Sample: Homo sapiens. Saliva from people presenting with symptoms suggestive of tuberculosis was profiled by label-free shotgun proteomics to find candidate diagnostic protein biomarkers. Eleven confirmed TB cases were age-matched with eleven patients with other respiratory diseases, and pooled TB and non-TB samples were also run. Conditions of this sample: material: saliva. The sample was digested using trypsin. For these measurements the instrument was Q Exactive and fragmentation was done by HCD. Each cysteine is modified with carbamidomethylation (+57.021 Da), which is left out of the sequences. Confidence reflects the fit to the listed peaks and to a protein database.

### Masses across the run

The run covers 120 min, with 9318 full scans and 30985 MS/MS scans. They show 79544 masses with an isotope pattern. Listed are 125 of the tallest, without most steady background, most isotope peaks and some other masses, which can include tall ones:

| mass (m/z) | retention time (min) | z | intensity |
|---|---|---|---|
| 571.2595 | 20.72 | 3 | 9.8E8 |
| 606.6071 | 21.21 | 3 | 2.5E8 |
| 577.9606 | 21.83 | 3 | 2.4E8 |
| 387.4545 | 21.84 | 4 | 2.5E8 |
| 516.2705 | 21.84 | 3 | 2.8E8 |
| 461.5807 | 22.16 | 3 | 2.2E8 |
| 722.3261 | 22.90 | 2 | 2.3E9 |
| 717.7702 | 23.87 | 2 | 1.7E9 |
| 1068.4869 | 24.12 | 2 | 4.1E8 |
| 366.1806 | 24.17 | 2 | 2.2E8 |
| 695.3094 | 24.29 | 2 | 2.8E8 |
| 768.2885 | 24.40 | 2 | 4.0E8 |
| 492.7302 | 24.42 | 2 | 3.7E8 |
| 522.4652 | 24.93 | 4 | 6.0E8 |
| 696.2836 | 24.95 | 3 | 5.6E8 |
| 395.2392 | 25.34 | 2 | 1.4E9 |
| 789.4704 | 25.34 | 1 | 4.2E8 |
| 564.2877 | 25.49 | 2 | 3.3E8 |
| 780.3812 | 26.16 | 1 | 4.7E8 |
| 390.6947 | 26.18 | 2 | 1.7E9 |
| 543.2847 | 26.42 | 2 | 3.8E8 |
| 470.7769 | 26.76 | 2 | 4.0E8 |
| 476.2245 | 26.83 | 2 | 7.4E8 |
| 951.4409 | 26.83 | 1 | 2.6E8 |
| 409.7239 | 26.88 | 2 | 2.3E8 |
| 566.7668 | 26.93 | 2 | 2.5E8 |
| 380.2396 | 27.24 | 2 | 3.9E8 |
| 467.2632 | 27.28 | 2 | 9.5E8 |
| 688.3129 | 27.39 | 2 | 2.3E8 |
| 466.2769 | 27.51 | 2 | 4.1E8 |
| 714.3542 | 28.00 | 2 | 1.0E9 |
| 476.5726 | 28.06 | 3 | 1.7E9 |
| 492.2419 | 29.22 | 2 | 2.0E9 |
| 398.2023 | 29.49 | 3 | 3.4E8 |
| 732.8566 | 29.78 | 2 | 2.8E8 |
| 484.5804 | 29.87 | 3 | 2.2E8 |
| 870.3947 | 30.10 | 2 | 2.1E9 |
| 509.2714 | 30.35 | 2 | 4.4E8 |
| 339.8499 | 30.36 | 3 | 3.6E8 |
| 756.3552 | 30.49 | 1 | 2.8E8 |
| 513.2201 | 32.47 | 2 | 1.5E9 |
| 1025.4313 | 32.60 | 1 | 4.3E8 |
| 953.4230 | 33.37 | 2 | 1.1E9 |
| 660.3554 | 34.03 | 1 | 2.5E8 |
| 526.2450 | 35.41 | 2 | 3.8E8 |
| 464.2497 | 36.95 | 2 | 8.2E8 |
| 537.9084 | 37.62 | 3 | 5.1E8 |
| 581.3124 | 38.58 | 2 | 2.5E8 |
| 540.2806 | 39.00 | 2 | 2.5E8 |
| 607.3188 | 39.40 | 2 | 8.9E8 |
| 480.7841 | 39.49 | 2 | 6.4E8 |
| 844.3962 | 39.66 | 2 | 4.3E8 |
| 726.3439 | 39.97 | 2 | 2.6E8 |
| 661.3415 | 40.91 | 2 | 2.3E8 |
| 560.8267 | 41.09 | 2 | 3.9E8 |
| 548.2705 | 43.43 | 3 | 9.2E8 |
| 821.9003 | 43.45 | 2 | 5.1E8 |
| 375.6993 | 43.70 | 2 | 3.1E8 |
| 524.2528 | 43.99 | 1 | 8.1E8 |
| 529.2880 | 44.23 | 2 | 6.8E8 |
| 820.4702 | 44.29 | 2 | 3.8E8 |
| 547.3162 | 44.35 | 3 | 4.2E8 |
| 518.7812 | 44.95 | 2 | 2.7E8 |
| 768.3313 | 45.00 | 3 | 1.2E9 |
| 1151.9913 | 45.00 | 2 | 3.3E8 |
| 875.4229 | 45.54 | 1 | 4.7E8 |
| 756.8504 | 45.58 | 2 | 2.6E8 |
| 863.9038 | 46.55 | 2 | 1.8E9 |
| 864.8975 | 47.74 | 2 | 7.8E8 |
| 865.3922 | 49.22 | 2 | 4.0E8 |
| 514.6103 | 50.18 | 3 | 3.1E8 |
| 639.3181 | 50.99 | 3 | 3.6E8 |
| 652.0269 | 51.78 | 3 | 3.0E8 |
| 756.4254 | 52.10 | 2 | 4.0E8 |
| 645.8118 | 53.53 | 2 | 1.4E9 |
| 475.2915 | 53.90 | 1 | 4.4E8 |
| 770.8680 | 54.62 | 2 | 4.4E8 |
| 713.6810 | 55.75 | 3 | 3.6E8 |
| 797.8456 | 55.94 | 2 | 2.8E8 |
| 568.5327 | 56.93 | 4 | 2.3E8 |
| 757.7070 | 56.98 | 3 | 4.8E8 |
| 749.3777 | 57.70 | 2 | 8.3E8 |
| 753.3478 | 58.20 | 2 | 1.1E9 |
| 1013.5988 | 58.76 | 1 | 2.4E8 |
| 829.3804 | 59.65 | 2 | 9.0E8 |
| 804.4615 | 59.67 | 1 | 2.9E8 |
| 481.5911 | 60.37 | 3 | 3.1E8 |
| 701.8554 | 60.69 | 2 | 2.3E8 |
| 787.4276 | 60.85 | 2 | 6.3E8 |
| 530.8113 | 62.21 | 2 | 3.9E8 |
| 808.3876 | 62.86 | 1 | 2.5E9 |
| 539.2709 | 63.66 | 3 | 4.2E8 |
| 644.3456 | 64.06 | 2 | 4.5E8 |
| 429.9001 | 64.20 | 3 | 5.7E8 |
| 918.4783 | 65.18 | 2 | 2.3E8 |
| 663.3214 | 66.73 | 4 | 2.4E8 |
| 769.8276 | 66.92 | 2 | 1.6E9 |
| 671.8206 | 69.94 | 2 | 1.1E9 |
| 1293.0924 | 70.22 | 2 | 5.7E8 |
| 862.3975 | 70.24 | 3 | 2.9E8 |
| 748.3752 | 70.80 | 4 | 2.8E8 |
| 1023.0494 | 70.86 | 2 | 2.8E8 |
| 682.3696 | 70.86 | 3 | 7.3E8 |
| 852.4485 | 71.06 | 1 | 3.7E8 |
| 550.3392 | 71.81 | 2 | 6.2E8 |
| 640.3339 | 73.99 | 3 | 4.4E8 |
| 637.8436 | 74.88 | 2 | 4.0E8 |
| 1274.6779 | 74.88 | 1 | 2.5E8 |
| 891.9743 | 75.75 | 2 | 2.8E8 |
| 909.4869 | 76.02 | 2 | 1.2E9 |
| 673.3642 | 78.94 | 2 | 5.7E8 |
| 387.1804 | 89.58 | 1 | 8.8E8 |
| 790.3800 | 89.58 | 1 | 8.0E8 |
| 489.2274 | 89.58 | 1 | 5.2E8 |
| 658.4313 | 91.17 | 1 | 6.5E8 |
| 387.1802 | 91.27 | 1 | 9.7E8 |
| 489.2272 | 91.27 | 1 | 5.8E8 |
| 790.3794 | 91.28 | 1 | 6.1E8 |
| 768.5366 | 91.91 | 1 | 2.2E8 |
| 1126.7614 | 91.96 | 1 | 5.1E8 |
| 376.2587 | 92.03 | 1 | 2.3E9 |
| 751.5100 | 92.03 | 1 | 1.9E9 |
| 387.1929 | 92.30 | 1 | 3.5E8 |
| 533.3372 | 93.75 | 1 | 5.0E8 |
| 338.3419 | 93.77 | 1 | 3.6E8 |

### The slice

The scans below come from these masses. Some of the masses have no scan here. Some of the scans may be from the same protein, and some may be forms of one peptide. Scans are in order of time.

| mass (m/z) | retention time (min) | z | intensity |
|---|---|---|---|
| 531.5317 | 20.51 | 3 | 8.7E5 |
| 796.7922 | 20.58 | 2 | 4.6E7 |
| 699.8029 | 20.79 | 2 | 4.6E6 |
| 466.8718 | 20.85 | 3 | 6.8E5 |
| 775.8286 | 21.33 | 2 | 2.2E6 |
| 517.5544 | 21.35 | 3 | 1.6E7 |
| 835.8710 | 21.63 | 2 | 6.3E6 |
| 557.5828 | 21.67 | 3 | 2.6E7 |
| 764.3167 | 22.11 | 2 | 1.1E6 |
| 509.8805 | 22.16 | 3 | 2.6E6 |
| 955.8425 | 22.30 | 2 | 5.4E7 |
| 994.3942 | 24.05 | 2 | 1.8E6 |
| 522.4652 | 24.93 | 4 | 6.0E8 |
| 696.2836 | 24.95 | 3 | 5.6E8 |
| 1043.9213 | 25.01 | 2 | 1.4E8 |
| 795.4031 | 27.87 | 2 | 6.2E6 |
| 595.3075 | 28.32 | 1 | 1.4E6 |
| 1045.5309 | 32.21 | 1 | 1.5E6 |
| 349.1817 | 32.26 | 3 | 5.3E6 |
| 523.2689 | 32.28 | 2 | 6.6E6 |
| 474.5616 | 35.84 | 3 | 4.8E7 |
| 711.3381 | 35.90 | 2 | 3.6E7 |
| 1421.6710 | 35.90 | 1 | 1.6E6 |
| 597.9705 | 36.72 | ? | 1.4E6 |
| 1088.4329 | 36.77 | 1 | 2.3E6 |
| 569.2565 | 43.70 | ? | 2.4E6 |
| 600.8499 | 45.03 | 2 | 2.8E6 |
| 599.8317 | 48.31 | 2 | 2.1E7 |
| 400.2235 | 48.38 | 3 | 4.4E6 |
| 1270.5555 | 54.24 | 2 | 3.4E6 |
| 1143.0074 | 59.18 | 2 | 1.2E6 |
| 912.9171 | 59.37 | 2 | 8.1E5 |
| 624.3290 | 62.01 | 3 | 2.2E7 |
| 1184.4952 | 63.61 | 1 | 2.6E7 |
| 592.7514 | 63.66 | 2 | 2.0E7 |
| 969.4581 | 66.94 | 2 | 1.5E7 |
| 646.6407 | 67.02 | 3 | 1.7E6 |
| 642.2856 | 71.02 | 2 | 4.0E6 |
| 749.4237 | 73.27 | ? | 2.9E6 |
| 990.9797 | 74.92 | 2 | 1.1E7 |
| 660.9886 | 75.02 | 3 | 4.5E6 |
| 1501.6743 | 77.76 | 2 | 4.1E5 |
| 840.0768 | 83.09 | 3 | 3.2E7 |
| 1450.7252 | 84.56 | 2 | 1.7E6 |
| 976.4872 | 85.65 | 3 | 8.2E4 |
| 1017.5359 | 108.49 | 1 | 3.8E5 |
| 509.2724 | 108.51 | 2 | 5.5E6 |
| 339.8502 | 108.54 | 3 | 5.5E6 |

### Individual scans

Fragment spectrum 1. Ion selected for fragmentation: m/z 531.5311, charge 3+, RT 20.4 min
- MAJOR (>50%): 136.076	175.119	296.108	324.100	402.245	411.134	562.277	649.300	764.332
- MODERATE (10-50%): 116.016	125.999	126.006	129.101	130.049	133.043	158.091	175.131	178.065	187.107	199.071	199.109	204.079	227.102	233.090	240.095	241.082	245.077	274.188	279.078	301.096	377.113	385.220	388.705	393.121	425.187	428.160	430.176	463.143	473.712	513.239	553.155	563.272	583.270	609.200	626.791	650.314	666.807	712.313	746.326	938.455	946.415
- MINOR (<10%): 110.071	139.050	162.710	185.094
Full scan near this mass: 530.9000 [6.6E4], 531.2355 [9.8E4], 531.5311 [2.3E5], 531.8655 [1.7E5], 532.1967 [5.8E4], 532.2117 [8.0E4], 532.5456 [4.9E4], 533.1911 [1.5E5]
Explained peaks: 133.043 a(1), 136.076 imm Y, 158.091 y(1)-NH3, 175.119 y(1), 245.077 ED internal, 274.188 y(2), 296.108 a(2), 324.100 b(2), 377.113 SCE internal, 385.220 y(3)-NH3, 393.121 b(3)-H2O, 402.245 y(3), 411.134 b(3), 553.155 b(4)-H2O, 562.277 y(4), 649.300 y(5), 746.326 y(6)-H2O, 764.332 y(6)
Likeliest peptide: CYSCEEDSCQVR
Confidence in the match: 99%
Source protein: Mucin-5B (MUC5B, Q9HC84)

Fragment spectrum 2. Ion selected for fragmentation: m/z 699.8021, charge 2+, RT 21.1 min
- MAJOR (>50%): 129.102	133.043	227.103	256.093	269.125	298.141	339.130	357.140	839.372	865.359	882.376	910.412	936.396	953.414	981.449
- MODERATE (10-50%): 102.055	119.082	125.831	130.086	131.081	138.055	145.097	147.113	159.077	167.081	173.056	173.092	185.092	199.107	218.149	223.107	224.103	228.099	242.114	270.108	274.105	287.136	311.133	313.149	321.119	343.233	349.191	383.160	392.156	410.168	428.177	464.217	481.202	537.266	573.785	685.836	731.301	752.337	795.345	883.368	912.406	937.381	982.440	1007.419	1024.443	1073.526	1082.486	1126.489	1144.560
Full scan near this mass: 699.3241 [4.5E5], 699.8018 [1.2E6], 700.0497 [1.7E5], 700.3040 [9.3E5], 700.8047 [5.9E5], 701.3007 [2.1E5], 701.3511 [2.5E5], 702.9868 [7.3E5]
Explained peaks: 129.102 y(1)-H2O, 130.086 y(1)-NH3, 133.043 imm C(cam), 147.113 y(1), 173.056 b(2), 218.149 y(2), 256.093 b(3)-H2O, 274.105 b(3), 349.191 y(3), 357.140 b(4)-H2O, 428.177 b(5)-H2O, 464.217 y(4), 795.345 y(6), 865.359 y(7)-NH3, 882.376 y(7), 936.396 y(8)-NH3, 953.414 y(8), 1007.419 y(9)-NH3, 1024.443 y(9)
Likeliest peptide: DGTTAASCK[+43.0058]DMAK
Confidence in the match: 90%
Source protein: Mucin-5B (MUC5B, Q9HC84)

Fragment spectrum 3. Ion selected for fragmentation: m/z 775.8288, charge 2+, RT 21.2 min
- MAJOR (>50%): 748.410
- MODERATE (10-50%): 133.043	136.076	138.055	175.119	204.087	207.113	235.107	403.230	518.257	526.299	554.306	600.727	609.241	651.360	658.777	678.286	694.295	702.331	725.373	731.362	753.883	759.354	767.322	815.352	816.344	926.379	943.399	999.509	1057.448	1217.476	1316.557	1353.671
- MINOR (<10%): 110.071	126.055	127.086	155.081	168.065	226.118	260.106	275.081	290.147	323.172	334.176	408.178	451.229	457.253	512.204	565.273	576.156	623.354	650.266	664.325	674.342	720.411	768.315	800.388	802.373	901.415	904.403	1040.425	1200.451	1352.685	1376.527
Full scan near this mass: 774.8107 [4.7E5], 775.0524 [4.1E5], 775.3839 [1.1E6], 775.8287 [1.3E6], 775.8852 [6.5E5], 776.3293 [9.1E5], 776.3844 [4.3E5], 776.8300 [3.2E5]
Explained peaks: 110.071 imm H, 133.043 imm C(cam), 136.076 imm Y, 175.119 y(1), 207.113 a(2), 235.107 b(2), 260.106 VC internal, 275.081 CN internal, 290.147 y(2), 334.176 b(3), 403.230 y(3), 408.178 y(6)(2+), 518.257 y(4), 600.727 y(9)-NH3(2+), 609.241 y(9)(2+), 650.266 y(10)-NH3(2+), 658.777 y(10)(2+), 678.286 y(5), 694.295 y(11)(2+), 767.322 precursor-NH3(2+), 815.352 y(6), 926.379 y(7)-NH3, 943.399 y(7), 1040.425 y(8)-NH3, 1057.448 y(8), 1200.451 y(9)-NH3, 1217.476 y(9), 1316.557 y(10), 1376.527 b(11)
Likeliest peptide: YAVCNQHCDIDR
Confidence in the match: 99%
Source protein: Mucin-5B (MUC5B, Q9HC84)

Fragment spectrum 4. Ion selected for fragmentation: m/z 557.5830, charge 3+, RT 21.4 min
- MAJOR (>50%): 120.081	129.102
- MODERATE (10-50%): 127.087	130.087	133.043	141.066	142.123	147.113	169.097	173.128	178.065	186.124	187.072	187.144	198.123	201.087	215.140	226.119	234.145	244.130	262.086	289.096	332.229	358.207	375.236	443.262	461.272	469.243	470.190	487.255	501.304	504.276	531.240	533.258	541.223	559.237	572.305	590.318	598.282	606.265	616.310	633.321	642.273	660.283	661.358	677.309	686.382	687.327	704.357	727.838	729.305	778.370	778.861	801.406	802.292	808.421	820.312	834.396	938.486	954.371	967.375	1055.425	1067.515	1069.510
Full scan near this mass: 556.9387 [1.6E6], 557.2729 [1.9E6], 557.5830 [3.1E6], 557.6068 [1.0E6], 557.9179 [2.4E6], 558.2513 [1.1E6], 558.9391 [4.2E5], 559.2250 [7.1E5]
Explained peaks: 120.081 imm F, 129.102 y(1)-H2O, 130.087 y(1)-NH3, 133.043 imm C(cam), 147.113 y(1), 187.072 b(2), 244.130 y(4)-NH3(2+), 358.207 y(3)-NH3, 375.236 y(3), 487.255 y(4)-NH3, 504.276 y(4), 531.240 a(5), 541.223 b(5)-H2O, 559.237 b(5), 633.321 y(5), 642.273 b(6)-H2O, 660.283 b(6), 687.327 y(6)-NH3, 704.357 y(6), 820.312 b(7), 834.396 y(7)-NH3, 967.375 b(8)
Likeliest peptide: ADDKETCFAEEGK[+43.0058]K
Confidence in the match: 90%
Source protein: Albumin (ALB, P02768)

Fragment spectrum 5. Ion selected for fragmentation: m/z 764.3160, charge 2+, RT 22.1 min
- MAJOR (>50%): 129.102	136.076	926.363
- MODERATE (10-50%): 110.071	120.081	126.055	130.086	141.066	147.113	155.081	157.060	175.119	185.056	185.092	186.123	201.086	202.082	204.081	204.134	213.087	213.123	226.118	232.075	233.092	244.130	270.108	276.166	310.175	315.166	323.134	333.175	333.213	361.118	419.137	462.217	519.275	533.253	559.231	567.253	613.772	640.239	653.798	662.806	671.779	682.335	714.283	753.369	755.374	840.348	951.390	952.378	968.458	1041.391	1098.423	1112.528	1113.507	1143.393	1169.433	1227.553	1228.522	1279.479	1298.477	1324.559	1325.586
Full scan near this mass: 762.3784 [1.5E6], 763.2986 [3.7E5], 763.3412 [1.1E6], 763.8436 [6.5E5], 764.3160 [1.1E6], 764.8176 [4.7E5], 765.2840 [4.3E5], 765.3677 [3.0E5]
Explained peaks: 120.081 imm F, 129.102 y(1)-H2O, 130.086 y(1)-NH3, 147.113 y(1), 186.123 y(2)-H2O, 204.134 y(2), 315.166 y(3)-H2O, 333.175 y(3), 462.217 y(4), 533.253 y(5), 559.231 b(5), 613.772 y(10)(2+), 840.348 y(7), 951.390 y(8)-H2O, 952.378 y(8)-NH3, 1098.423 y(9), 1324.559 y(11)-NH3
Likeliest peptide: ADDKET[+27.9949]CFAEEGK
Confidence in the match: 90%
Source protein: Albumin (ALB, P02768)

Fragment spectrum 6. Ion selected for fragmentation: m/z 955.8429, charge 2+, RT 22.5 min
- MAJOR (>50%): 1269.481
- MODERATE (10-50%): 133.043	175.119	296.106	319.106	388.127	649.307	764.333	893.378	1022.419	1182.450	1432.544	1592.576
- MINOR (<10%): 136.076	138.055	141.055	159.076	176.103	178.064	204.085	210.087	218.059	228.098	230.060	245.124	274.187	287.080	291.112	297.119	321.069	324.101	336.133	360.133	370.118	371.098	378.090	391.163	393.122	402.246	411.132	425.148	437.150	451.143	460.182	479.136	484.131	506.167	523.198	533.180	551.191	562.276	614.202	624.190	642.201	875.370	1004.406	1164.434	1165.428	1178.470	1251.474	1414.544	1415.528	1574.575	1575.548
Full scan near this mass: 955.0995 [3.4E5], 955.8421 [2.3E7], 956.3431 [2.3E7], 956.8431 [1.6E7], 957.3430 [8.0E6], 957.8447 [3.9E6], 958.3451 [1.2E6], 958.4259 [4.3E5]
Compared with scan 1, this peptide measures about 318.10 Da heavier. Shared peaks include that scan's y(1), y(2), y(3), y(4), y(5) and y(6). Shifted by that mass: scan 1's b(2) to 642.201 (b(5) here).
Explained peaks: 133.043 imm C(cam), 136.076 imm Y, 159.076 b(2), 175.119 y(1), 218.059 GC internal, 274.187 y(2), 291.112 a(3), 296.106 CY-CO internal, 319.106 b(3), 321.069 CC internal, 324.101 CY internal, 378.090 GCC internal, 393.122 CYS-H2O internal, 402.246 y(3), 411.132 CYS internal, 451.143 a(4), 479.136 b(4), 484.131 CCY internal, 562.276 y(4), 614.202 a(5), 624.190 b(5)-H2O, 642.201 b(5), 649.307 y(5), 764.333 y(6), 875.370 y(7)-H2O, 893.378 y(7), 1004.406 y(8)-H2O, 1022.419 y(8), 1164.434 y(9)-H2O, 1165.428 y(9)-NH3, 1182.450 y(9), 1251.474 y(10)-H2O, 1269.481 y(10), 1414.544 y(11)-H2O, 1415.528 y(11)-NH3, 1432.544 y(11), 1574.575 y(12)-H2O, 1575.548 y(12)-NH3, 1592.576 y(12)
Likeliest peptide: TGCCYSCEEDSCQVR
Confidence in the match: 99%
Source protein: Mucin-5B (MUC5B, Q9HC84)

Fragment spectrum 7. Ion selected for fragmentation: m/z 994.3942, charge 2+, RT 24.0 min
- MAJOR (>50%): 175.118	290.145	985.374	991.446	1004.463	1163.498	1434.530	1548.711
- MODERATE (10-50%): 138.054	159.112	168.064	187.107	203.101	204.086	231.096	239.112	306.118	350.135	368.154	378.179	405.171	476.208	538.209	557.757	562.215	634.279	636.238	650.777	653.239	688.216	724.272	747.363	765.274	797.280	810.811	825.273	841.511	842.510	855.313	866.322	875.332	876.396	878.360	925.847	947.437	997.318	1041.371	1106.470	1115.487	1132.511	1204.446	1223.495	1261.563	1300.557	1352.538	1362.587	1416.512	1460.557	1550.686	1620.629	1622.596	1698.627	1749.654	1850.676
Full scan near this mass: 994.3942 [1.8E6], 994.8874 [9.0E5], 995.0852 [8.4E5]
Explained peaks: 175.118 y(1), 203.101 TE-CO internal, 231.096 TE internal, 239.112 b(2), 290.145 y(2), 368.154 b(3), 405.171 y(3), 476.208 y(4), 636.238 y(5), 650.777 y(11)(2+), 688.216 b(5), 765.274 y(6), 797.280 a(6), 810.811 y(13)(2+), 825.273 b(6), 866.322 y(14)-H2O(2+), 875.332 y(14)(2+), 878.360 y(7), 925.847 y(15)(2+), 985.374 precursor-H2O(2+), 991.446 y(8), 997.318 b(8), 1106.470 y(9), 1163.498 y(10), 1223.495 b(10), 1300.557 y(11), 1352.538 b(11), 1620.629 y(13), 1698.627 b(14), 1749.654 y(14), 1850.676 y(15)
Likeliest peptide: HTECCHGDLLECADDR
Confidence in the match: 90%
Source protein: Albumin (ALB, P02768)

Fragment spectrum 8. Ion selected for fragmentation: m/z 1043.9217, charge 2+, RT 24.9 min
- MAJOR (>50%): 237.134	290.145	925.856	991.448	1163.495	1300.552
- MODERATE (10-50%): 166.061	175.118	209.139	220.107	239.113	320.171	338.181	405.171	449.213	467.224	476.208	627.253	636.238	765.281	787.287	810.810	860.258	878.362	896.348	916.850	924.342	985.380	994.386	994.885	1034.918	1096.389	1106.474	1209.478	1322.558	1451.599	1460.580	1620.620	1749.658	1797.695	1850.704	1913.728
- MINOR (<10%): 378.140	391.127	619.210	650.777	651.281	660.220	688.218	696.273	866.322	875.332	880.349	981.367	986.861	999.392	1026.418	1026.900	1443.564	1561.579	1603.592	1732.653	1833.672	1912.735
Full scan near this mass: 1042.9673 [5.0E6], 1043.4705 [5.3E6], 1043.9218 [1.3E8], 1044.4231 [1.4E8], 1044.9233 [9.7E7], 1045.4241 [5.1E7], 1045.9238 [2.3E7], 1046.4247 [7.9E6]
Against scan 7, this peptide measures about 99.06 Da heavier. Shared peaks include scan 7's y(11), y(11)(2+), y(13), y(13)(2+), y(14), y(14)(2+), y(15) and y(15)(2+). Moved by the same mass: scan 7's b(5) to 787.287 (b(6) here), b(6) to 924.342 (b(7) here), b(8) to 1096.389 (b(9) here), b(10) to 1322.558 (b(11) here), b(11) to 1451.599 (b(12) here).
Explained peaks: 175.118 y(1), 209.139 a(2), 237.134 b(2), 239.113 HT internal, 290.145 y(2), 320.171 b(3)-H2O, 338.181 b(3), 391.127 TEC internal, 405.171 y(3), 449.213 b(4)-H2O, 467.224 b(4), 476.208 y(4), 619.210 y(5)-NH3, 627.253 b(5), 636.238 y(5), 650.777 y(11)(2+), 651.281 y(11)(2+) 13C, 765.281 y(6), 787.287 b(6), 810.810 y(13)(2+), 866.322 y(14)-H2O(2+), 875.332 y(14)(2+), 878.362 y(7), 896.348 a(7), 916.850 y(15)-H2O(2+), 924.342 b(7), 925.856 y(15)(2+), 981.367 b(8), 985.380 y(16)-H2O(2+), 991.448 y(8), 994.386 y(16)(2+), 994.885 y(16)(2+) 13C, 1034.918 precursor-H2O(2+), 1096.389 b(9), 1106.474 y(9), 1163.495 y(10), 1209.478 b(10), 1300.552 y(11), 1322.558 b(11), 1443.564 y(12)-NH3, 1451.599 b(12), 1460.580 y(12), 1603.592 y(13)-NH3, 1620.620 y(13), 1749.658 y(14), 1797.695 b(15), 1833.672 y(15)-NH3, 1850.704 y(15), 1912.735 b(16), 1913.728 b(16) 13C
Likeliest peptide: VHTECCHGDLLECADDR
Confidence in the match: 99%
Source protein: Albumin (ALB, P02768)

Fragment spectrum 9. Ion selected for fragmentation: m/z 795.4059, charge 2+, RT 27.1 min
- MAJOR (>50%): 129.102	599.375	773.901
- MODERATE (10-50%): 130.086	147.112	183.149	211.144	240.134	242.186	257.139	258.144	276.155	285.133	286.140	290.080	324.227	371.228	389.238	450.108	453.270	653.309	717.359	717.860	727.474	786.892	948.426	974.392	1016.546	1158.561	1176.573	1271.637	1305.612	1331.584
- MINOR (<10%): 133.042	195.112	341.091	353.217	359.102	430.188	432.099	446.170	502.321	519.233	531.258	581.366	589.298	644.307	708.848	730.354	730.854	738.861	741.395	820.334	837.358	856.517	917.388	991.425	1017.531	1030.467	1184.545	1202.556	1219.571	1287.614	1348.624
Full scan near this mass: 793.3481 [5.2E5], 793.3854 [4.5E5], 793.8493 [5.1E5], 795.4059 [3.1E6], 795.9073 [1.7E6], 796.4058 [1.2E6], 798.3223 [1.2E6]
Explained peaks: 129.102 y(1)-H2O, 130.086 y(1)-NH3, 133.042 imm C(cam), 147.112 y(1), 242.186 b(2), 258.144 y(2)-H2O, 276.155 y(2), 324.227 PLL internal, 353.217 b(3)-H2O, 371.228 b(3), 389.238 y(3), 432.099 ECC-H2O internal, 450.108 ECC internal, 453.270 PLLE internal, 502.321 y(4), 531.258 b(4), 581.366 y(5)-H2O, 599.375 y(5), 730.354 y(11)-NH3(2+), 730.854 y(11)-NH3(2+) 13C, 738.861 y(11)(2+), 786.892 precursor-NH3(2+), 820.334 b(6), 991.425 b(7), 1184.545 b(9)-NH3, 1202.556 y(9)-NH3, 1219.571 y(9), 1331.584 y(10)-NH3, 1348.624 y(10)
Likeliest peptide: LKECCEK[+43.0058]PLLEK
Confidence in the match: 55%
Runners-up: LK[+43.0058]ECCEKPLLEK 20%; [+43.0058]-LKECCEKPLLEK 10%
Too few site-determining ions to place the modification firmly.
Source protein: Albumin (ALB, P02768)

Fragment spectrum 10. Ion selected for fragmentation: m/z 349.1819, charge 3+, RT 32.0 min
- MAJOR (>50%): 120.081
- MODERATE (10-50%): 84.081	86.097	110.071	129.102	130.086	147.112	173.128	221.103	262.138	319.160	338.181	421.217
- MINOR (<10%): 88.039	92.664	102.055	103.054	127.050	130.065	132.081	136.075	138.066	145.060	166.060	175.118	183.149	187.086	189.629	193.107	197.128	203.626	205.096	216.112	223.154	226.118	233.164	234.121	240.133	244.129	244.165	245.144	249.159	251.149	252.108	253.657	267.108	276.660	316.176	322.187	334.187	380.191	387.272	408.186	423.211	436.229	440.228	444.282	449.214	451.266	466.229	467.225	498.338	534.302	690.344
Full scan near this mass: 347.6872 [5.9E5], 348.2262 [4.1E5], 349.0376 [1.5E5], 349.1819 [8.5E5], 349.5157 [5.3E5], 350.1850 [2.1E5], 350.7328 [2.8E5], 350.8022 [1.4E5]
Explained peaks: 84.081 imm K-NH3, 86.097 imm L/I, 88.039 imm D, 110.071 imm H, 120.081 imm F, 129.102 y(1)-H2O, 130.086 y(1)-NH3, 147.112 y(1), 173.128 a(2), 205.096 FG internal, 223.154 LH-CO internal, 244.129 y(2)-H2O, 251.149 LH internal, 262.138 y(2), 267.108 HT[+27.9949] internal, 319.160 y(3), 338.181 b(3), 380.191 LHT[+27.9949] internal, 423.211 y(7)(2+), 449.214 b(4)-H2O, 466.229 y(4), 467.225 b(4), 690.344 y(6)-H2O
Likeliest peptide: SLHT[+27.9949]LFGDK
Confidence in the match: 90%
Source protein: Albumin (ALB, P02768)

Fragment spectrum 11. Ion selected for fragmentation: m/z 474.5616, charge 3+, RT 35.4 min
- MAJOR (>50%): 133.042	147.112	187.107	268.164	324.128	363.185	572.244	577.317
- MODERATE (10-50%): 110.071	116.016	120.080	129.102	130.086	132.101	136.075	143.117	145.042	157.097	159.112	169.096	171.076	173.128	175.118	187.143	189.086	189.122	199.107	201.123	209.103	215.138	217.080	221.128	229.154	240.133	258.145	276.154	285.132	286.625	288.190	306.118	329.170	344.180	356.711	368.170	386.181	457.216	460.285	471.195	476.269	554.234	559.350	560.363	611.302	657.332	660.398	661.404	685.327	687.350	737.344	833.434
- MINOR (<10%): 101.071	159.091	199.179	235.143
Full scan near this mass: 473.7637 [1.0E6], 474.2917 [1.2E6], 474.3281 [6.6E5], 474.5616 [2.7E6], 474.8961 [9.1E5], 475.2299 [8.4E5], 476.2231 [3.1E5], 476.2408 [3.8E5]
Explained peaks: 110.071 imm H, 120.080 imm F, 129.102 y(1)-H2O, 130.086 y(1)-NH3, 133.042 imm C(cam), 147.112 y(1), 221.128 a(2), 258.145 y(2)-H2O, 276.154 y(2), 286.625 b(5)(2+), 324.128 HAD internal, 363.185 y(3), 368.170 b(3)-H2O, 386.181 b(3), 457.216 b(4), 471.195 FHAD internal, 476.269 y(4), 554.234 b(5)-H2O, 572.244 b(5), 577.317 y(5), 657.332 a(6), 685.327 b(6), 737.344 y(6)
Likeliest peptide: TFHADICTLSEK
Confidence in the match: 99%
Source protein: Albumin (ALB, P02768)

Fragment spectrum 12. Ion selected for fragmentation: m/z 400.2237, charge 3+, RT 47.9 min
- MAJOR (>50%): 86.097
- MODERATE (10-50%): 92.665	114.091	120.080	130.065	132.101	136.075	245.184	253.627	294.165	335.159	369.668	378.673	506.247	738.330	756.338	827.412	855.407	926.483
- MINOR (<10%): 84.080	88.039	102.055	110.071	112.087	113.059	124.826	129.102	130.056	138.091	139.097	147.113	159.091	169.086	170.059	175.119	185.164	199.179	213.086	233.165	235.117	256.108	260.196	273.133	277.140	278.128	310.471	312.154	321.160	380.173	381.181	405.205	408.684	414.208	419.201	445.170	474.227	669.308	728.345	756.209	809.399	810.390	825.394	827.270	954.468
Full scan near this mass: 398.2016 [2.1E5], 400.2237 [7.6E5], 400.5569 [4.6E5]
Explained peaks: 86.097 imm L/I, 88.039 imm D, 110.071 imm H, 112.087 imm R-NH3, 114.091 y(1)-H2O, 132.101 y(1), 136.075 imm Y, 213.086 PD internal, 235.117 HP internal, 245.184 y(2), 253.627 b(4)(2+), 277.140 b(2)-NH3, 294.165 b(2), 335.159 b(5)(2+), 369.668 b(6)-H2O(2+), 378.673 b(6)(2+), 419.201 b(7)-H2O(2+), 506.247 b(4), 669.308 b(5), 728.345 a(6), 738.330 b(6)-H2O, 756.338 b(6), 827.412 a(7), 855.407 b(7), 926.483 a(8), 954.468 b(8)
Likeliest peptide: RHPDYSVVLL
Confidence in the match: 99%
Source protein: Albumin (ALB, P02768)

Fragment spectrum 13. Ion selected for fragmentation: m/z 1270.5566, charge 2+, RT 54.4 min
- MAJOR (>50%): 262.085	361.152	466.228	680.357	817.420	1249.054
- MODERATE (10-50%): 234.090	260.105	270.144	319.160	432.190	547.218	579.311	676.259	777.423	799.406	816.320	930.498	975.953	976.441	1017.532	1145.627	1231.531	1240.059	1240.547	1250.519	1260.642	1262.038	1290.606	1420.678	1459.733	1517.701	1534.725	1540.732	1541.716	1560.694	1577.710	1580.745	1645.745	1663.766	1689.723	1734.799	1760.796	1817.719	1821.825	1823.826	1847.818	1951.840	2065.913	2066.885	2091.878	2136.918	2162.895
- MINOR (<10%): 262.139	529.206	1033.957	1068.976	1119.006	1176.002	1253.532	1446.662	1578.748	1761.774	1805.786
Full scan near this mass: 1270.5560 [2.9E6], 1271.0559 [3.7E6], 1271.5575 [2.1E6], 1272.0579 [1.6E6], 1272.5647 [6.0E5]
Explained peaks: -
Likeliest peptide: unidentified

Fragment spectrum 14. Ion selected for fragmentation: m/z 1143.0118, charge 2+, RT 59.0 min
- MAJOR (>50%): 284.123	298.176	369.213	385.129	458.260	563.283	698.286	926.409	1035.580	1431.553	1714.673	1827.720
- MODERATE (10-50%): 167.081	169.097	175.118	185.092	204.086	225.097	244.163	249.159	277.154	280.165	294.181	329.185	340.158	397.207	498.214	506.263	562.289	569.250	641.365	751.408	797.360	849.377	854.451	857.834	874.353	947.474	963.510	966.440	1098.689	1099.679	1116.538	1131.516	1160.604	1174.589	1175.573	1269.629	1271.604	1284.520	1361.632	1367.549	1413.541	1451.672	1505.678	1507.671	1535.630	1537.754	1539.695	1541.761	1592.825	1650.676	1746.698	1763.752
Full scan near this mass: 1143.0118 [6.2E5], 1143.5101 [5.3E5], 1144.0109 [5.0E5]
Explained peaks: 225.097 b(2), 280.165 LPS-H2O internal, 284.123 PAD internal, 298.176 LPS internal, 369.213 PSLA internal, 385.129 b(3), 397.207 PADL internal, 458.260 y(5), 498.214 b(4), 569.250 b(5), 698.286 b(6), 797.360 b(7), 854.451 y(9), 857.834 b(15)(2+), 926.409 b(8), 1284.520 b(11), 1367.549 b(12)-CH4SO, 1413.541 b(12)-H2O, 1431.553 b(12), 1650.676 b(15)-CH4SO, 1714.673 b(15), 1763.752 b(16)-CH4SO, 1827.720 b(16)
Likeliest peptide: SHCIAEVENDEM[+15.9949]PADLPSLAA
Confidence in the match: 99%
Source protein: Albumin (ALB, P02768)

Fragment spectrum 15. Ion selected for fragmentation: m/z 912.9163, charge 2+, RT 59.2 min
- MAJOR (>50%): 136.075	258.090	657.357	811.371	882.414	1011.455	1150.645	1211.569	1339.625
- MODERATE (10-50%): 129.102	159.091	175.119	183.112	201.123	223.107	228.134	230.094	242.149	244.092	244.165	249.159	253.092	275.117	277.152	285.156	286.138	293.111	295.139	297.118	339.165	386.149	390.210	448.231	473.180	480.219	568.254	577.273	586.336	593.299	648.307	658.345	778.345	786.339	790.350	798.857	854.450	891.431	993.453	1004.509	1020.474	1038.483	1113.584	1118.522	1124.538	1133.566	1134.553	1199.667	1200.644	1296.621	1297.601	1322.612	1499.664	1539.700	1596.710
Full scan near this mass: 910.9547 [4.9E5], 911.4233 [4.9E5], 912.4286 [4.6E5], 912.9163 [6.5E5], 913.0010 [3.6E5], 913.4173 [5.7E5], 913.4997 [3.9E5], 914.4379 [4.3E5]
Explained peaks: 136.075 imm Y, 175.119 y(1), 201.123 a(2), 230.094 PC-CO internal, 258.090 PC internal, 386.149 PCQ internal, 448.231 y(3), 473.180 PCQS internal, 577.273 y(4), 648.307 y(5), 790.350 y(13)-NH3(2+), 798.857 y(13)(2+), 811.371 y(6), 882.414 y(7), 993.453 y(8)-H2O, 1011.455 y(8), 1124.538 y(9), 1211.569 y(10), 1322.612 y(11)-NH3, 1339.625 y(11), 1499.664 y(12), 1596.710 y(13)
Likeliest peptide: EVPCQSLEAYAELCR
Confidence in the match: 99%
Source protein: Mucin-5B (MUC5B, Q9HC84)

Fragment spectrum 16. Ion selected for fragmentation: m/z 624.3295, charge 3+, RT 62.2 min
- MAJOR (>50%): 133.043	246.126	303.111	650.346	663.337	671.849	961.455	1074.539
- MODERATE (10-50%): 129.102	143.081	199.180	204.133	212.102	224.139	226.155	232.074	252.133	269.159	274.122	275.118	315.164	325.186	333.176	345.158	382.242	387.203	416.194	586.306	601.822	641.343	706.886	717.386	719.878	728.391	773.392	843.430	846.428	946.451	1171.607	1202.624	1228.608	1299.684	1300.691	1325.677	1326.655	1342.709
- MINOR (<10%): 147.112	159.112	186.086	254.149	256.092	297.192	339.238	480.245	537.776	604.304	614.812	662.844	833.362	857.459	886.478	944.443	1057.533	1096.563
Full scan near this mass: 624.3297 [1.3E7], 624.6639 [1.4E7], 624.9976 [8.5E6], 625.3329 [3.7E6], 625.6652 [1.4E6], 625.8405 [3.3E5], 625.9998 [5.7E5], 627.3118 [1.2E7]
Explained peaks: -
Likeliest peptide: no reliable match

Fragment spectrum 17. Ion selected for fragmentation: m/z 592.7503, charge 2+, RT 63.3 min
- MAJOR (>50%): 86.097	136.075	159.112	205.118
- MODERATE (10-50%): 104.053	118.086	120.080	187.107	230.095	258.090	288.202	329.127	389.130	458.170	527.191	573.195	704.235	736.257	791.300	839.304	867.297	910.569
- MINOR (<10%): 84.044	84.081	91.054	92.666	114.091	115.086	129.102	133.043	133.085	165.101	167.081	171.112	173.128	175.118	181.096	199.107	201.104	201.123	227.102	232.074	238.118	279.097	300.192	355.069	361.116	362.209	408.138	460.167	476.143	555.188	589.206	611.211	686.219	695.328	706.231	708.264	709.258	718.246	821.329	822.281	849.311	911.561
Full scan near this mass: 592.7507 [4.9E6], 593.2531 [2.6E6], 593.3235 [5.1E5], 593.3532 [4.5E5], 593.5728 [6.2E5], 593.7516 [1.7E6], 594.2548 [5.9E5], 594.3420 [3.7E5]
Explained peaks: 84.044 imm E-H2O, 86.097 imm L/I, 104.053 imm M, 118.086 y(1), 133.043 imm C(cam), 136.075 imm Y, 173.128 LS-CO internal, 187.107 y(2)-H2O, 201.104 a(2), 201.123 LS internal, 205.118 y(2), 230.095 PC-CO internal, 232.074 CA internal, 258.090 PC internal, 279.097 DY internal, 300.192 y(3)-H2O, 329.127 PCA internal, 361.116 CAE internal, 389.130 b(3), 408.138 EDY internal, 458.170 PCAE internal, 460.167 b(4), 476.143 CAED internal, 573.195 PCAED internal, 589.206 b(5), 686.219 b(6)-H2O, 704.235 b(6), 736.257 PCAEDY internal, 839.304 a(7), 867.297 b(7)
Likeliest peptide: MPCAEDYLSV
Confidence in the match: 99%
Source protein: Albumin (ALB, P02768)

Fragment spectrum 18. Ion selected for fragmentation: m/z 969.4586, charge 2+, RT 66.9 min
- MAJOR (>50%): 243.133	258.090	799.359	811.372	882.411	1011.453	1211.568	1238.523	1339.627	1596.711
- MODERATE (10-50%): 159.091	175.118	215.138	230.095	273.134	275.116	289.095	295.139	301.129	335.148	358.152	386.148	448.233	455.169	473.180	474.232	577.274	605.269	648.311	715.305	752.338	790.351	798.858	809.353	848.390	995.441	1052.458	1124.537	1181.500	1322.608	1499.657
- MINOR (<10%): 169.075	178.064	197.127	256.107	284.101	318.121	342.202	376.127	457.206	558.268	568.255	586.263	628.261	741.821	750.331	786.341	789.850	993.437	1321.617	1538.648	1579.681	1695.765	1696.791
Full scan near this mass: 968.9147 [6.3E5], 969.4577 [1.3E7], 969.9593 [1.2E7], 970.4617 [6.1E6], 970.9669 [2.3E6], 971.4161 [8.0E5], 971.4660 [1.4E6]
Relative to scan 15, this peptide measures about 113.08 Da heavier. The peaks in common include scan 15's y(7), y(8), y(9), y(10), y(11), y(12), y(13) and y(13)(2+).
Explained peaks: 175.118 y(1), 197.127 VP internal, 215.138 a(2), 230.095 PC-CO internal, 243.133 b(2), 258.090 PC internal, 289.095 CQ internal, 318.121 y(2)-NH3, 335.148 y(2), 342.202 b(3), 376.127 CQS internal, 386.148 PCQ internal, 448.233 y(3), 473.180 PCQS internal, 577.274 y(4), 586.263 PCQSL internal, 648.311 y(5), 715.305 PCQSLE internal, 741.821 y(12)-NH3(2+), 750.331 y(12)(2+), 789.850 y(13)-H2O(2+), 790.351 y(13)-NH3(2+), 798.858 y(13)(2+), 799.359 y(13)(2+) 13C, 811.372 y(6), 848.390 y(14)(2+), 882.411 y(7), 993.437 y(8)-H2O, 1011.453 y(8), 1124.537 y(9), 1211.568 y(10), 1321.617 y(11)-H2O, 1322.608 y(11)-NH3, 1339.627 y(11), 1499.657 y(12), 1579.681 y(13)-NH3, 1596.711 y(13), 1695.765 y(14)
Likeliest peptide: LEVPCQSLEAYAELCR
Confidence in the match: 99%
Source protein: Mucin-5B (MUC5B, Q9HC84)

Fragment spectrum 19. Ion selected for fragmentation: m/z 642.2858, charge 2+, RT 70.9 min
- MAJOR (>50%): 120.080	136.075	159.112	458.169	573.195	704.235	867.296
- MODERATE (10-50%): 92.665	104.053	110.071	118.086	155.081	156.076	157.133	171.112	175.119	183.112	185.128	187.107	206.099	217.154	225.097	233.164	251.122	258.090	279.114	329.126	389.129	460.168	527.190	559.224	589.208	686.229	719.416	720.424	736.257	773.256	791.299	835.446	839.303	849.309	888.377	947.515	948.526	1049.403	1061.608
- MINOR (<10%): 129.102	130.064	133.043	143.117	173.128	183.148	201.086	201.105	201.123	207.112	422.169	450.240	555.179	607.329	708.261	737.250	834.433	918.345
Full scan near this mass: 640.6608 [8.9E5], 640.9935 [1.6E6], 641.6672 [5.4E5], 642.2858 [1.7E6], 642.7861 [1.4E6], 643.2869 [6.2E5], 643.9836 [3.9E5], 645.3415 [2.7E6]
Relative to scan 17, the neutral mass is about 99.07 Da heavier. Recurring here: scan 17's b(3), b(4), b(5), b(6), b(7) and y(1).
Explained peaks: 104.053 imm M, 118.086 y(1), 133.043 imm C(cam), 136.075 imm Y, 201.105 a(2), 217.154 y(2), 329.126 PCA internal, 389.129 b(3), 458.169 PCAE internal, 460.168 b(4), 573.195 PCAED internal, 589.208 b(5), 686.229 b(6)-H2O, 704.235 b(6), 736.257 PCAEDY internal, 839.303 a(7), 867.296 b(7), 1049.403 b(9)-H2O
Likeliest peptide: MPCAEDYLSVV
Confidence in the match: 99%
Source protein: Albumin (ALB, P02768)

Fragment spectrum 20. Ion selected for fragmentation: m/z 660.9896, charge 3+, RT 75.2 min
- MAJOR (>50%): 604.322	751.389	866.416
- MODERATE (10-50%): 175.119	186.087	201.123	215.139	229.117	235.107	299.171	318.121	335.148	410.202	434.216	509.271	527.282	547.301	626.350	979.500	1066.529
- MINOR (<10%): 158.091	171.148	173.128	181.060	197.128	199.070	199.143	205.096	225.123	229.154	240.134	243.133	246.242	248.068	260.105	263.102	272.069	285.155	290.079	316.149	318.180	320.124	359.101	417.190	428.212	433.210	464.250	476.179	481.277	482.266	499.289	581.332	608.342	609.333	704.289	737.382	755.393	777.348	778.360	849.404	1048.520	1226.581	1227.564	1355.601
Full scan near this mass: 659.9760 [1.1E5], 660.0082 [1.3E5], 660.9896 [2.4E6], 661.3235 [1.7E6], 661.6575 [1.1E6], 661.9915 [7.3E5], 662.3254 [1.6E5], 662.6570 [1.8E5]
Explained peaks: 158.091 y(1)-NH3, 171.148 VV-CO internal, 173.128 SL-CO internal, 175.119 y(1), 186.087 GQ internal, 199.143 VV internal, 201.123 SL internal, 205.096 FG internal, 215.139 a(2), 225.123 b(2)-H2O, 229.117 VE internal, 235.107 DF-CO internal, 243.133 b(2), 248.068 CS internal, 260.105 VC internal, 263.102 DF internal, 272.069 EC-H2O internal, 285.155 GQV internal, 290.079 EC internal, 299.171 LGQ internal, 316.149 SLD internal, 318.121 y(2)-NH3, 318.180 FGL internal, 320.124 DFG internal, 335.148 y(2), 410.202 b(4)-H2O, 417.190 y(3)-NH3, 428.212 b(4), 433.210 LDFG internal, 434.216 y(3), 476.179 VECS internal, 499.289 a(5), 509.271 b(5)-H2O, 527.282 b(5), 547.301 y(4), 604.322 y(5), 608.342 b(6)-H2O, 626.350 b(6), 737.382 b(7)-H2O, 751.389 y(6), 755.393 b(7), 866.416 y(7), 979.500 y(8), 1048.520 y(9)-H2O, 1066.529 y(9), 1355.601 y(11)
Likeliest peptide: ELGQVVECSLDFGLVCR
Confidence in the match: 99%
Source protein: Mucin-5B (MUC5B, Q9HC84)

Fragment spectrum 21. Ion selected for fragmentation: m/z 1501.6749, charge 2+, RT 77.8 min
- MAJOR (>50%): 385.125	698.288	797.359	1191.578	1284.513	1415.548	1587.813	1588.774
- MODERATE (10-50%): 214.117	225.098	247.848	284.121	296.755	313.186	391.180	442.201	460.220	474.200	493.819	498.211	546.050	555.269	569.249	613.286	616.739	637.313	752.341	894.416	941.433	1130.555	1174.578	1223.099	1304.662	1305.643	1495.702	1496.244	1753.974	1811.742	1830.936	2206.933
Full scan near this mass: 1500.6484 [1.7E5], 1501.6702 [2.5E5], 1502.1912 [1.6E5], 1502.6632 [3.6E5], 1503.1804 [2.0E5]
Against scan 14, the neutral mass is about 717.33 Da heavier. Recurring here: that scan's b(2), b(3), b(4), b(5), b(6), b(7) and b(11).
Explained peaks: 225.098 b(2), 284.121 PAD internal, 385.125 b(3), 391.180 y(3), 474.200 CIAE internal, 498.211 b(4), 569.249 b(5), 637.313 y(5), 698.288 b(6), 752.341 y(6), 797.359 b(7), 894.416 y(8), 1191.578 y(11), 1284.513 b(11), 1304.662 y(12), 1415.548 b(12), 1811.742 b(16)
Likeliest peptide: SHCIAEVENDEMPADLPSLAADFVES[+27.9949]K
Confidence in the match: 85%
Source protein: Albumin (ALB, P02768)

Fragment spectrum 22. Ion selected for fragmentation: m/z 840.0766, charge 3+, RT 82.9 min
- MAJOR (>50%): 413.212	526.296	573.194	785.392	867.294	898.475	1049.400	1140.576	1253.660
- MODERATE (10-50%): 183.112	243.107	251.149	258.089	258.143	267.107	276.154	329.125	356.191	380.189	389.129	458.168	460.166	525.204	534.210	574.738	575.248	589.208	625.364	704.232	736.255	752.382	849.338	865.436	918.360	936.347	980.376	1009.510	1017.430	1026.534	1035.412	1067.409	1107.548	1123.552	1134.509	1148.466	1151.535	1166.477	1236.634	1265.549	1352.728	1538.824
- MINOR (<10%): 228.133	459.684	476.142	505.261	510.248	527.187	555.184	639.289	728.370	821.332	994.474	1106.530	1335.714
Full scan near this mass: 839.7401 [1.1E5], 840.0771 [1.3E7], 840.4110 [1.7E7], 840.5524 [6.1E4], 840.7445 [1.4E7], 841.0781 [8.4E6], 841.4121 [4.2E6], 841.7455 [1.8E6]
Explained peaks: 228.133 LN internal, 243.107 NQ internal, 251.149 LH internal, 258.143 y(2)-H2O, 267.107 HE internal, 276.154 y(2), 356.191 LNQ internal, 380.189 LHE internal, 389.129 b(3), 413.212 y(3), 460.166 b(4), 476.142 CAED internal, 505.261 y(8)-NH3(2+), 510.248 CVLH internal, 526.296 y(4), 589.208 b(5), 625.364 y(5), 704.232 b(6), 785.392 y(6), 867.294 b(7), 898.475 y(7), 980.376 b(8), 1009.510 y(8)-NH3, 1026.534 y(8), 1049.400 b(9)-H2O, 1067.409 b(9), 1123.552 y(9)-NH3, 1140.576 y(9), 1148.466 b(10)-H2O, 1166.477 b(10), 1236.634 y(10)-NH3, 1253.660 y(10), 1265.549 b(11), 1352.728 y(11), 1538.824 y(13)
Likeliest peptide: PMCAEDYLSVVLNQLCVLHEK
Confidence in the match: 45%
Runners-up: MPCAEDYLSVVLNQLCVLHEK 30%
These differ by one swap of neighbours.

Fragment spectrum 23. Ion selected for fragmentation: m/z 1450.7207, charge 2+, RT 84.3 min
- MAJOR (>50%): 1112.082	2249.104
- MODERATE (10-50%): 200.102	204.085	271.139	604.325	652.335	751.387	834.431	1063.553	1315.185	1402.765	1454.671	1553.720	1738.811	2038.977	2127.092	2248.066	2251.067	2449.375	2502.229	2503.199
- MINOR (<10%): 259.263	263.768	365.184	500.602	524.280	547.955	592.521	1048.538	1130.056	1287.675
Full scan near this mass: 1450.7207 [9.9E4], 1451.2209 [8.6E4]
Explained peaks: 200.102 b(2), 271.139 b(3), 604.325 y(5), 652.335 b(7), 751.387 y(6), 1048.538 b(11), 1454.671 y(12), 1553.720 y(13), 2038.977 y(18), 2249.104 y(20), 2502.229 y(23)
Likeliest peptide: AQAQPGVPLGELGQ[+0.9840]VVECSLDFGLVCR
Confidence in the match: 40%
Runners-up: AQAQPGVPLGELGQVVECSLDFGLVCR isolated at M+1 25%
Deamidation and a 13C precursor both add about 1 Da.
Source protein: Mucin-5B (MUC5B, Q9HC84), if the peptide is right

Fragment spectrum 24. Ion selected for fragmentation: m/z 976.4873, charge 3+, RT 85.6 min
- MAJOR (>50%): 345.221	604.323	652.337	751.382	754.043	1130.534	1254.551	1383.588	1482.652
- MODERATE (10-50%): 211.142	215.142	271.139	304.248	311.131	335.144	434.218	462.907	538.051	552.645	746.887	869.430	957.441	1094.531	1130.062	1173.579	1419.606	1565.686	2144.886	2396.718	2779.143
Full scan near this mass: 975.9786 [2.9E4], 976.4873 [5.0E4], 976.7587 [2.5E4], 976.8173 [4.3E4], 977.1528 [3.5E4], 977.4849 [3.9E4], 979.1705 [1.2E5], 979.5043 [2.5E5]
Explained peaks: 211.142 PL internal, 271.139 b(3), 335.144 y(2), 434.218 y(3), 604.323 y(5), 652.337 b(7), 751.382 y(6), 1094.531 y(9), 1130.062 y(20)-NH3(2+), 1254.551 y(10), 1383.588 y(11), 1482.652 y(12)
Likeliest peptide: AQAQPGVPLGELGQVVECS[+27.9949]LDFGLVCR
Confidence in the match: 40%
Source protein: Mucin-5B (MUC5B, Q9HC84), if the peptide is right

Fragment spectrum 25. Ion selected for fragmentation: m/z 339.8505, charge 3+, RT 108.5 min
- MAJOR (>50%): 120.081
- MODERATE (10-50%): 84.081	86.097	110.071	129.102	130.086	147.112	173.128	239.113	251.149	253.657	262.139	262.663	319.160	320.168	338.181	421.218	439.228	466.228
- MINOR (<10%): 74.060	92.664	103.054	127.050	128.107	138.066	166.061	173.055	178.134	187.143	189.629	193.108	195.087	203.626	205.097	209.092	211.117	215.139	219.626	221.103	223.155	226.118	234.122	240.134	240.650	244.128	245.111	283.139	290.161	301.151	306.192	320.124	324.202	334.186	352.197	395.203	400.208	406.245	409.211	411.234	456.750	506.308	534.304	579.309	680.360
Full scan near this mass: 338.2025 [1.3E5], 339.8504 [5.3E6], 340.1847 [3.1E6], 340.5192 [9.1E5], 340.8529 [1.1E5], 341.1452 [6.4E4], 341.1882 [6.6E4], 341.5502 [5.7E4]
Relative to scan 10, the neutral mass is about 27.99 Da lighter. Recurring here: scan 10's b(3), y(1), y(2), y(3) and y(4). Moved by the same mass, divided by the ion's charge: that scan's b(4) to 439.228, y(7)(2+) to 409.211.
Explained peaks: 74.060 y(1)(2+), 84.081 imm K-NH3, 86.097 imm L/I, 110.071 imm H, 120.081 imm F, 129.102 y(1)-H2O, 130.086 y(1)-NH3, 147.112 y(1), 173.055 GD internal, 173.128 a(2), 187.143 TL-CO internal, 205.097 FG internal, 211.117 HT-CO internal, 215.139 TL internal, 221.103 HT-H2O internal, 223.155 LH-CO internal, 239.113 HT internal, 244.128 y(2)-H2O, 245.111 y(2)-NH3, 251.149 LH internal, 262.139 y(2), 290.161 y(5)(2+), 301.151 y(3)-H2O, 319.160 y(3), 320.124 FGD internal, 320.168 b(3)-H2O, 334.186 LHT-H2O internal, 338.181 b(3), 352.197 LHT internal, 400.208 y(7)-H2O(2+), 409.211 y(7)(2+), 411.234 a(4), 421.218 b(4)-H2O, 439.228 b(4), 456.750 y(8)-H2O(2+), 466.228 y(4), 534.304 b(5)-H2O, 579.309 y(5), 680.360 y(6)
Likeliest peptide: SLHTLFGDK
Confidence in the match: 99%
Source protein: Albumin (ALB, P02768)

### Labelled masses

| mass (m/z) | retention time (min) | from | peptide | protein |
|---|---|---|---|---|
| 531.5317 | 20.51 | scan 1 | CYSCEEDSCQVR | MUC5B |
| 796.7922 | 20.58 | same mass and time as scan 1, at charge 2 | CYSCEEDSCQVR | MUC5B |
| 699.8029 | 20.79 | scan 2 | DGTTAASCK[+43.0058]DMAK | MUC5B |
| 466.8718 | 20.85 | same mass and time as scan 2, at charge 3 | DGTTAASCK[+43.0058]DMAK | MUC5B |
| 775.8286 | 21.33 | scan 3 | YAVCNQHCDIDR | MUC5B |
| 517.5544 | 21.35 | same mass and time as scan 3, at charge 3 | YAVCNQHCDIDR | MUC5B |
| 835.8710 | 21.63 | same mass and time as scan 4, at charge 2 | ADDKETCFAEEGK[+43.0058]K | ALB |
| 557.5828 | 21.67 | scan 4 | ADDKETCFAEEGK[+43.0058]K | ALB |
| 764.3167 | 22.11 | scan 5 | ADDKET[+27.9949]CFAEEGK | ALB |
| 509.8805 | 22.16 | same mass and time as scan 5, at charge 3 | ADDKET[+27.9949]CFAEEGK | ALB |
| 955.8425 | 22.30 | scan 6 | TGCCYSCEEDSCQVR | MUC5B |
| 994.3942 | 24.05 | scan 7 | HTECCHGDLLECADDR | ALB |
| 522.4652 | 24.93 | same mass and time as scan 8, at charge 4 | VHTECCHGDLLECADDR | ALB |
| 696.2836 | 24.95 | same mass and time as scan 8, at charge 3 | VHTECCHGDLLECADDR | ALB |
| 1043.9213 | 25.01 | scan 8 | VHTECCHGDLLECADDR | ALB |
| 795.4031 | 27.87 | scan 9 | LKECCEK[+43.0058]PLLEK (site uncertain) | ALB |
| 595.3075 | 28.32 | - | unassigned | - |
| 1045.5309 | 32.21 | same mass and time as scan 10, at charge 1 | SLHT[+27.9949]LFGDK | ALB |
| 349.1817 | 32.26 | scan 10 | SLHT[+27.9949]LFGDK | ALB |
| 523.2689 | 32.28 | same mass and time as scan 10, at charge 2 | SLHT[+27.9949]LFGDK | ALB |
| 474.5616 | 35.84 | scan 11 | TFHADICTLSEK | ALB |
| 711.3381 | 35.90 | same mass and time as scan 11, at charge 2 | TFHADICTLSEK | ALB |
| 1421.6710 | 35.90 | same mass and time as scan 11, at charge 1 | TFHADICTLSEK | ALB |
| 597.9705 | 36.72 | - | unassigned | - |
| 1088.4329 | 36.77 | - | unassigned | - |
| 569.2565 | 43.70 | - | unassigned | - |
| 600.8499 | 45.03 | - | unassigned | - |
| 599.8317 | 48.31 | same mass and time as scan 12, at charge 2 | RHPDYSVVLL | ALB |
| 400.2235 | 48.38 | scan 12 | RHPDYSVVLL | ALB |
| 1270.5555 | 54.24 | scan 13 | unassigned | - |
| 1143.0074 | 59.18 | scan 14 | SHCIAEVENDEM[+15.9949]PADLPSLAA | ALB |
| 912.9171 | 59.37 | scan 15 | EVPCQSLEAYAELCR | MUC5B |
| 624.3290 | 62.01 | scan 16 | unassigned | - |
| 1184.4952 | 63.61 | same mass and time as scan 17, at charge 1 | MPCAEDYLSV | ALB |
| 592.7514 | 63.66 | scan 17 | MPCAEDYLSV | ALB |
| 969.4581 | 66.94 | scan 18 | LEVPCQSLEAYAELCR | MUC5B |
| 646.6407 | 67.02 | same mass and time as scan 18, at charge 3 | LEVPCQSLEAYAELCR | MUC5B |
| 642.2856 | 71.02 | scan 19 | MPCAEDYLSVV | ALB |
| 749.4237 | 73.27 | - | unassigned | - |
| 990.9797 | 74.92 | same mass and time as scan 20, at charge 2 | ELGQVVECSLDFGLVCR | MUC5B |
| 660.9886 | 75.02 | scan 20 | ELGQVVECSLDFGLVCR | MUC5B |
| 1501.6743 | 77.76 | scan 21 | SHCIAEVENDEMPADLPSLAADFVES[+27.9949]K | ALB |
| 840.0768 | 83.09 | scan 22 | PMCAEDYLSVVLNQLCVLHEK (only a guess) | - |
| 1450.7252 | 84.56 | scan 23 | AQAQPGVPLGELGQ[+0.9840]VVECSLDFGLVCR (only a guess) | MUC5B, if the peptide is right |
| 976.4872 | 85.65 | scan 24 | AQAQPGVPLGELGQVVECS[+27.9949]LDFGLVCR (only a guess) | MUC5B, if the peptide is right |
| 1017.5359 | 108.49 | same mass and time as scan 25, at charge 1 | SLHTLFGDK | ALB |
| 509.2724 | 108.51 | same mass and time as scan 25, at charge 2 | SLHTLFGDK | ALB |
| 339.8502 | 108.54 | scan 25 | SLHTLFGDK | ALB |

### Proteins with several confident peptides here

- Scans 1, 2, 3, 6, 15, 18 and 20: 7 peptides of Mucin-5B (MUC5B, Q9HC84). These scans cover residues 2372-2388, 4970-4981, 5236-5248, 5324-5339 and 5647-5661 of its 5762 residues. Scans 23 and 24 may belong here too.
- Scans 4, 5, 7, 8, 9, 10, 11, 12, 14, 17, 19, 21 and 25: 12 peptides of Albumin (ALB, P02768). These scans cover residues 89-97, 265-281, 299-337, 361-370, 470-480, 532-543 and 585-598 of its 609 residues.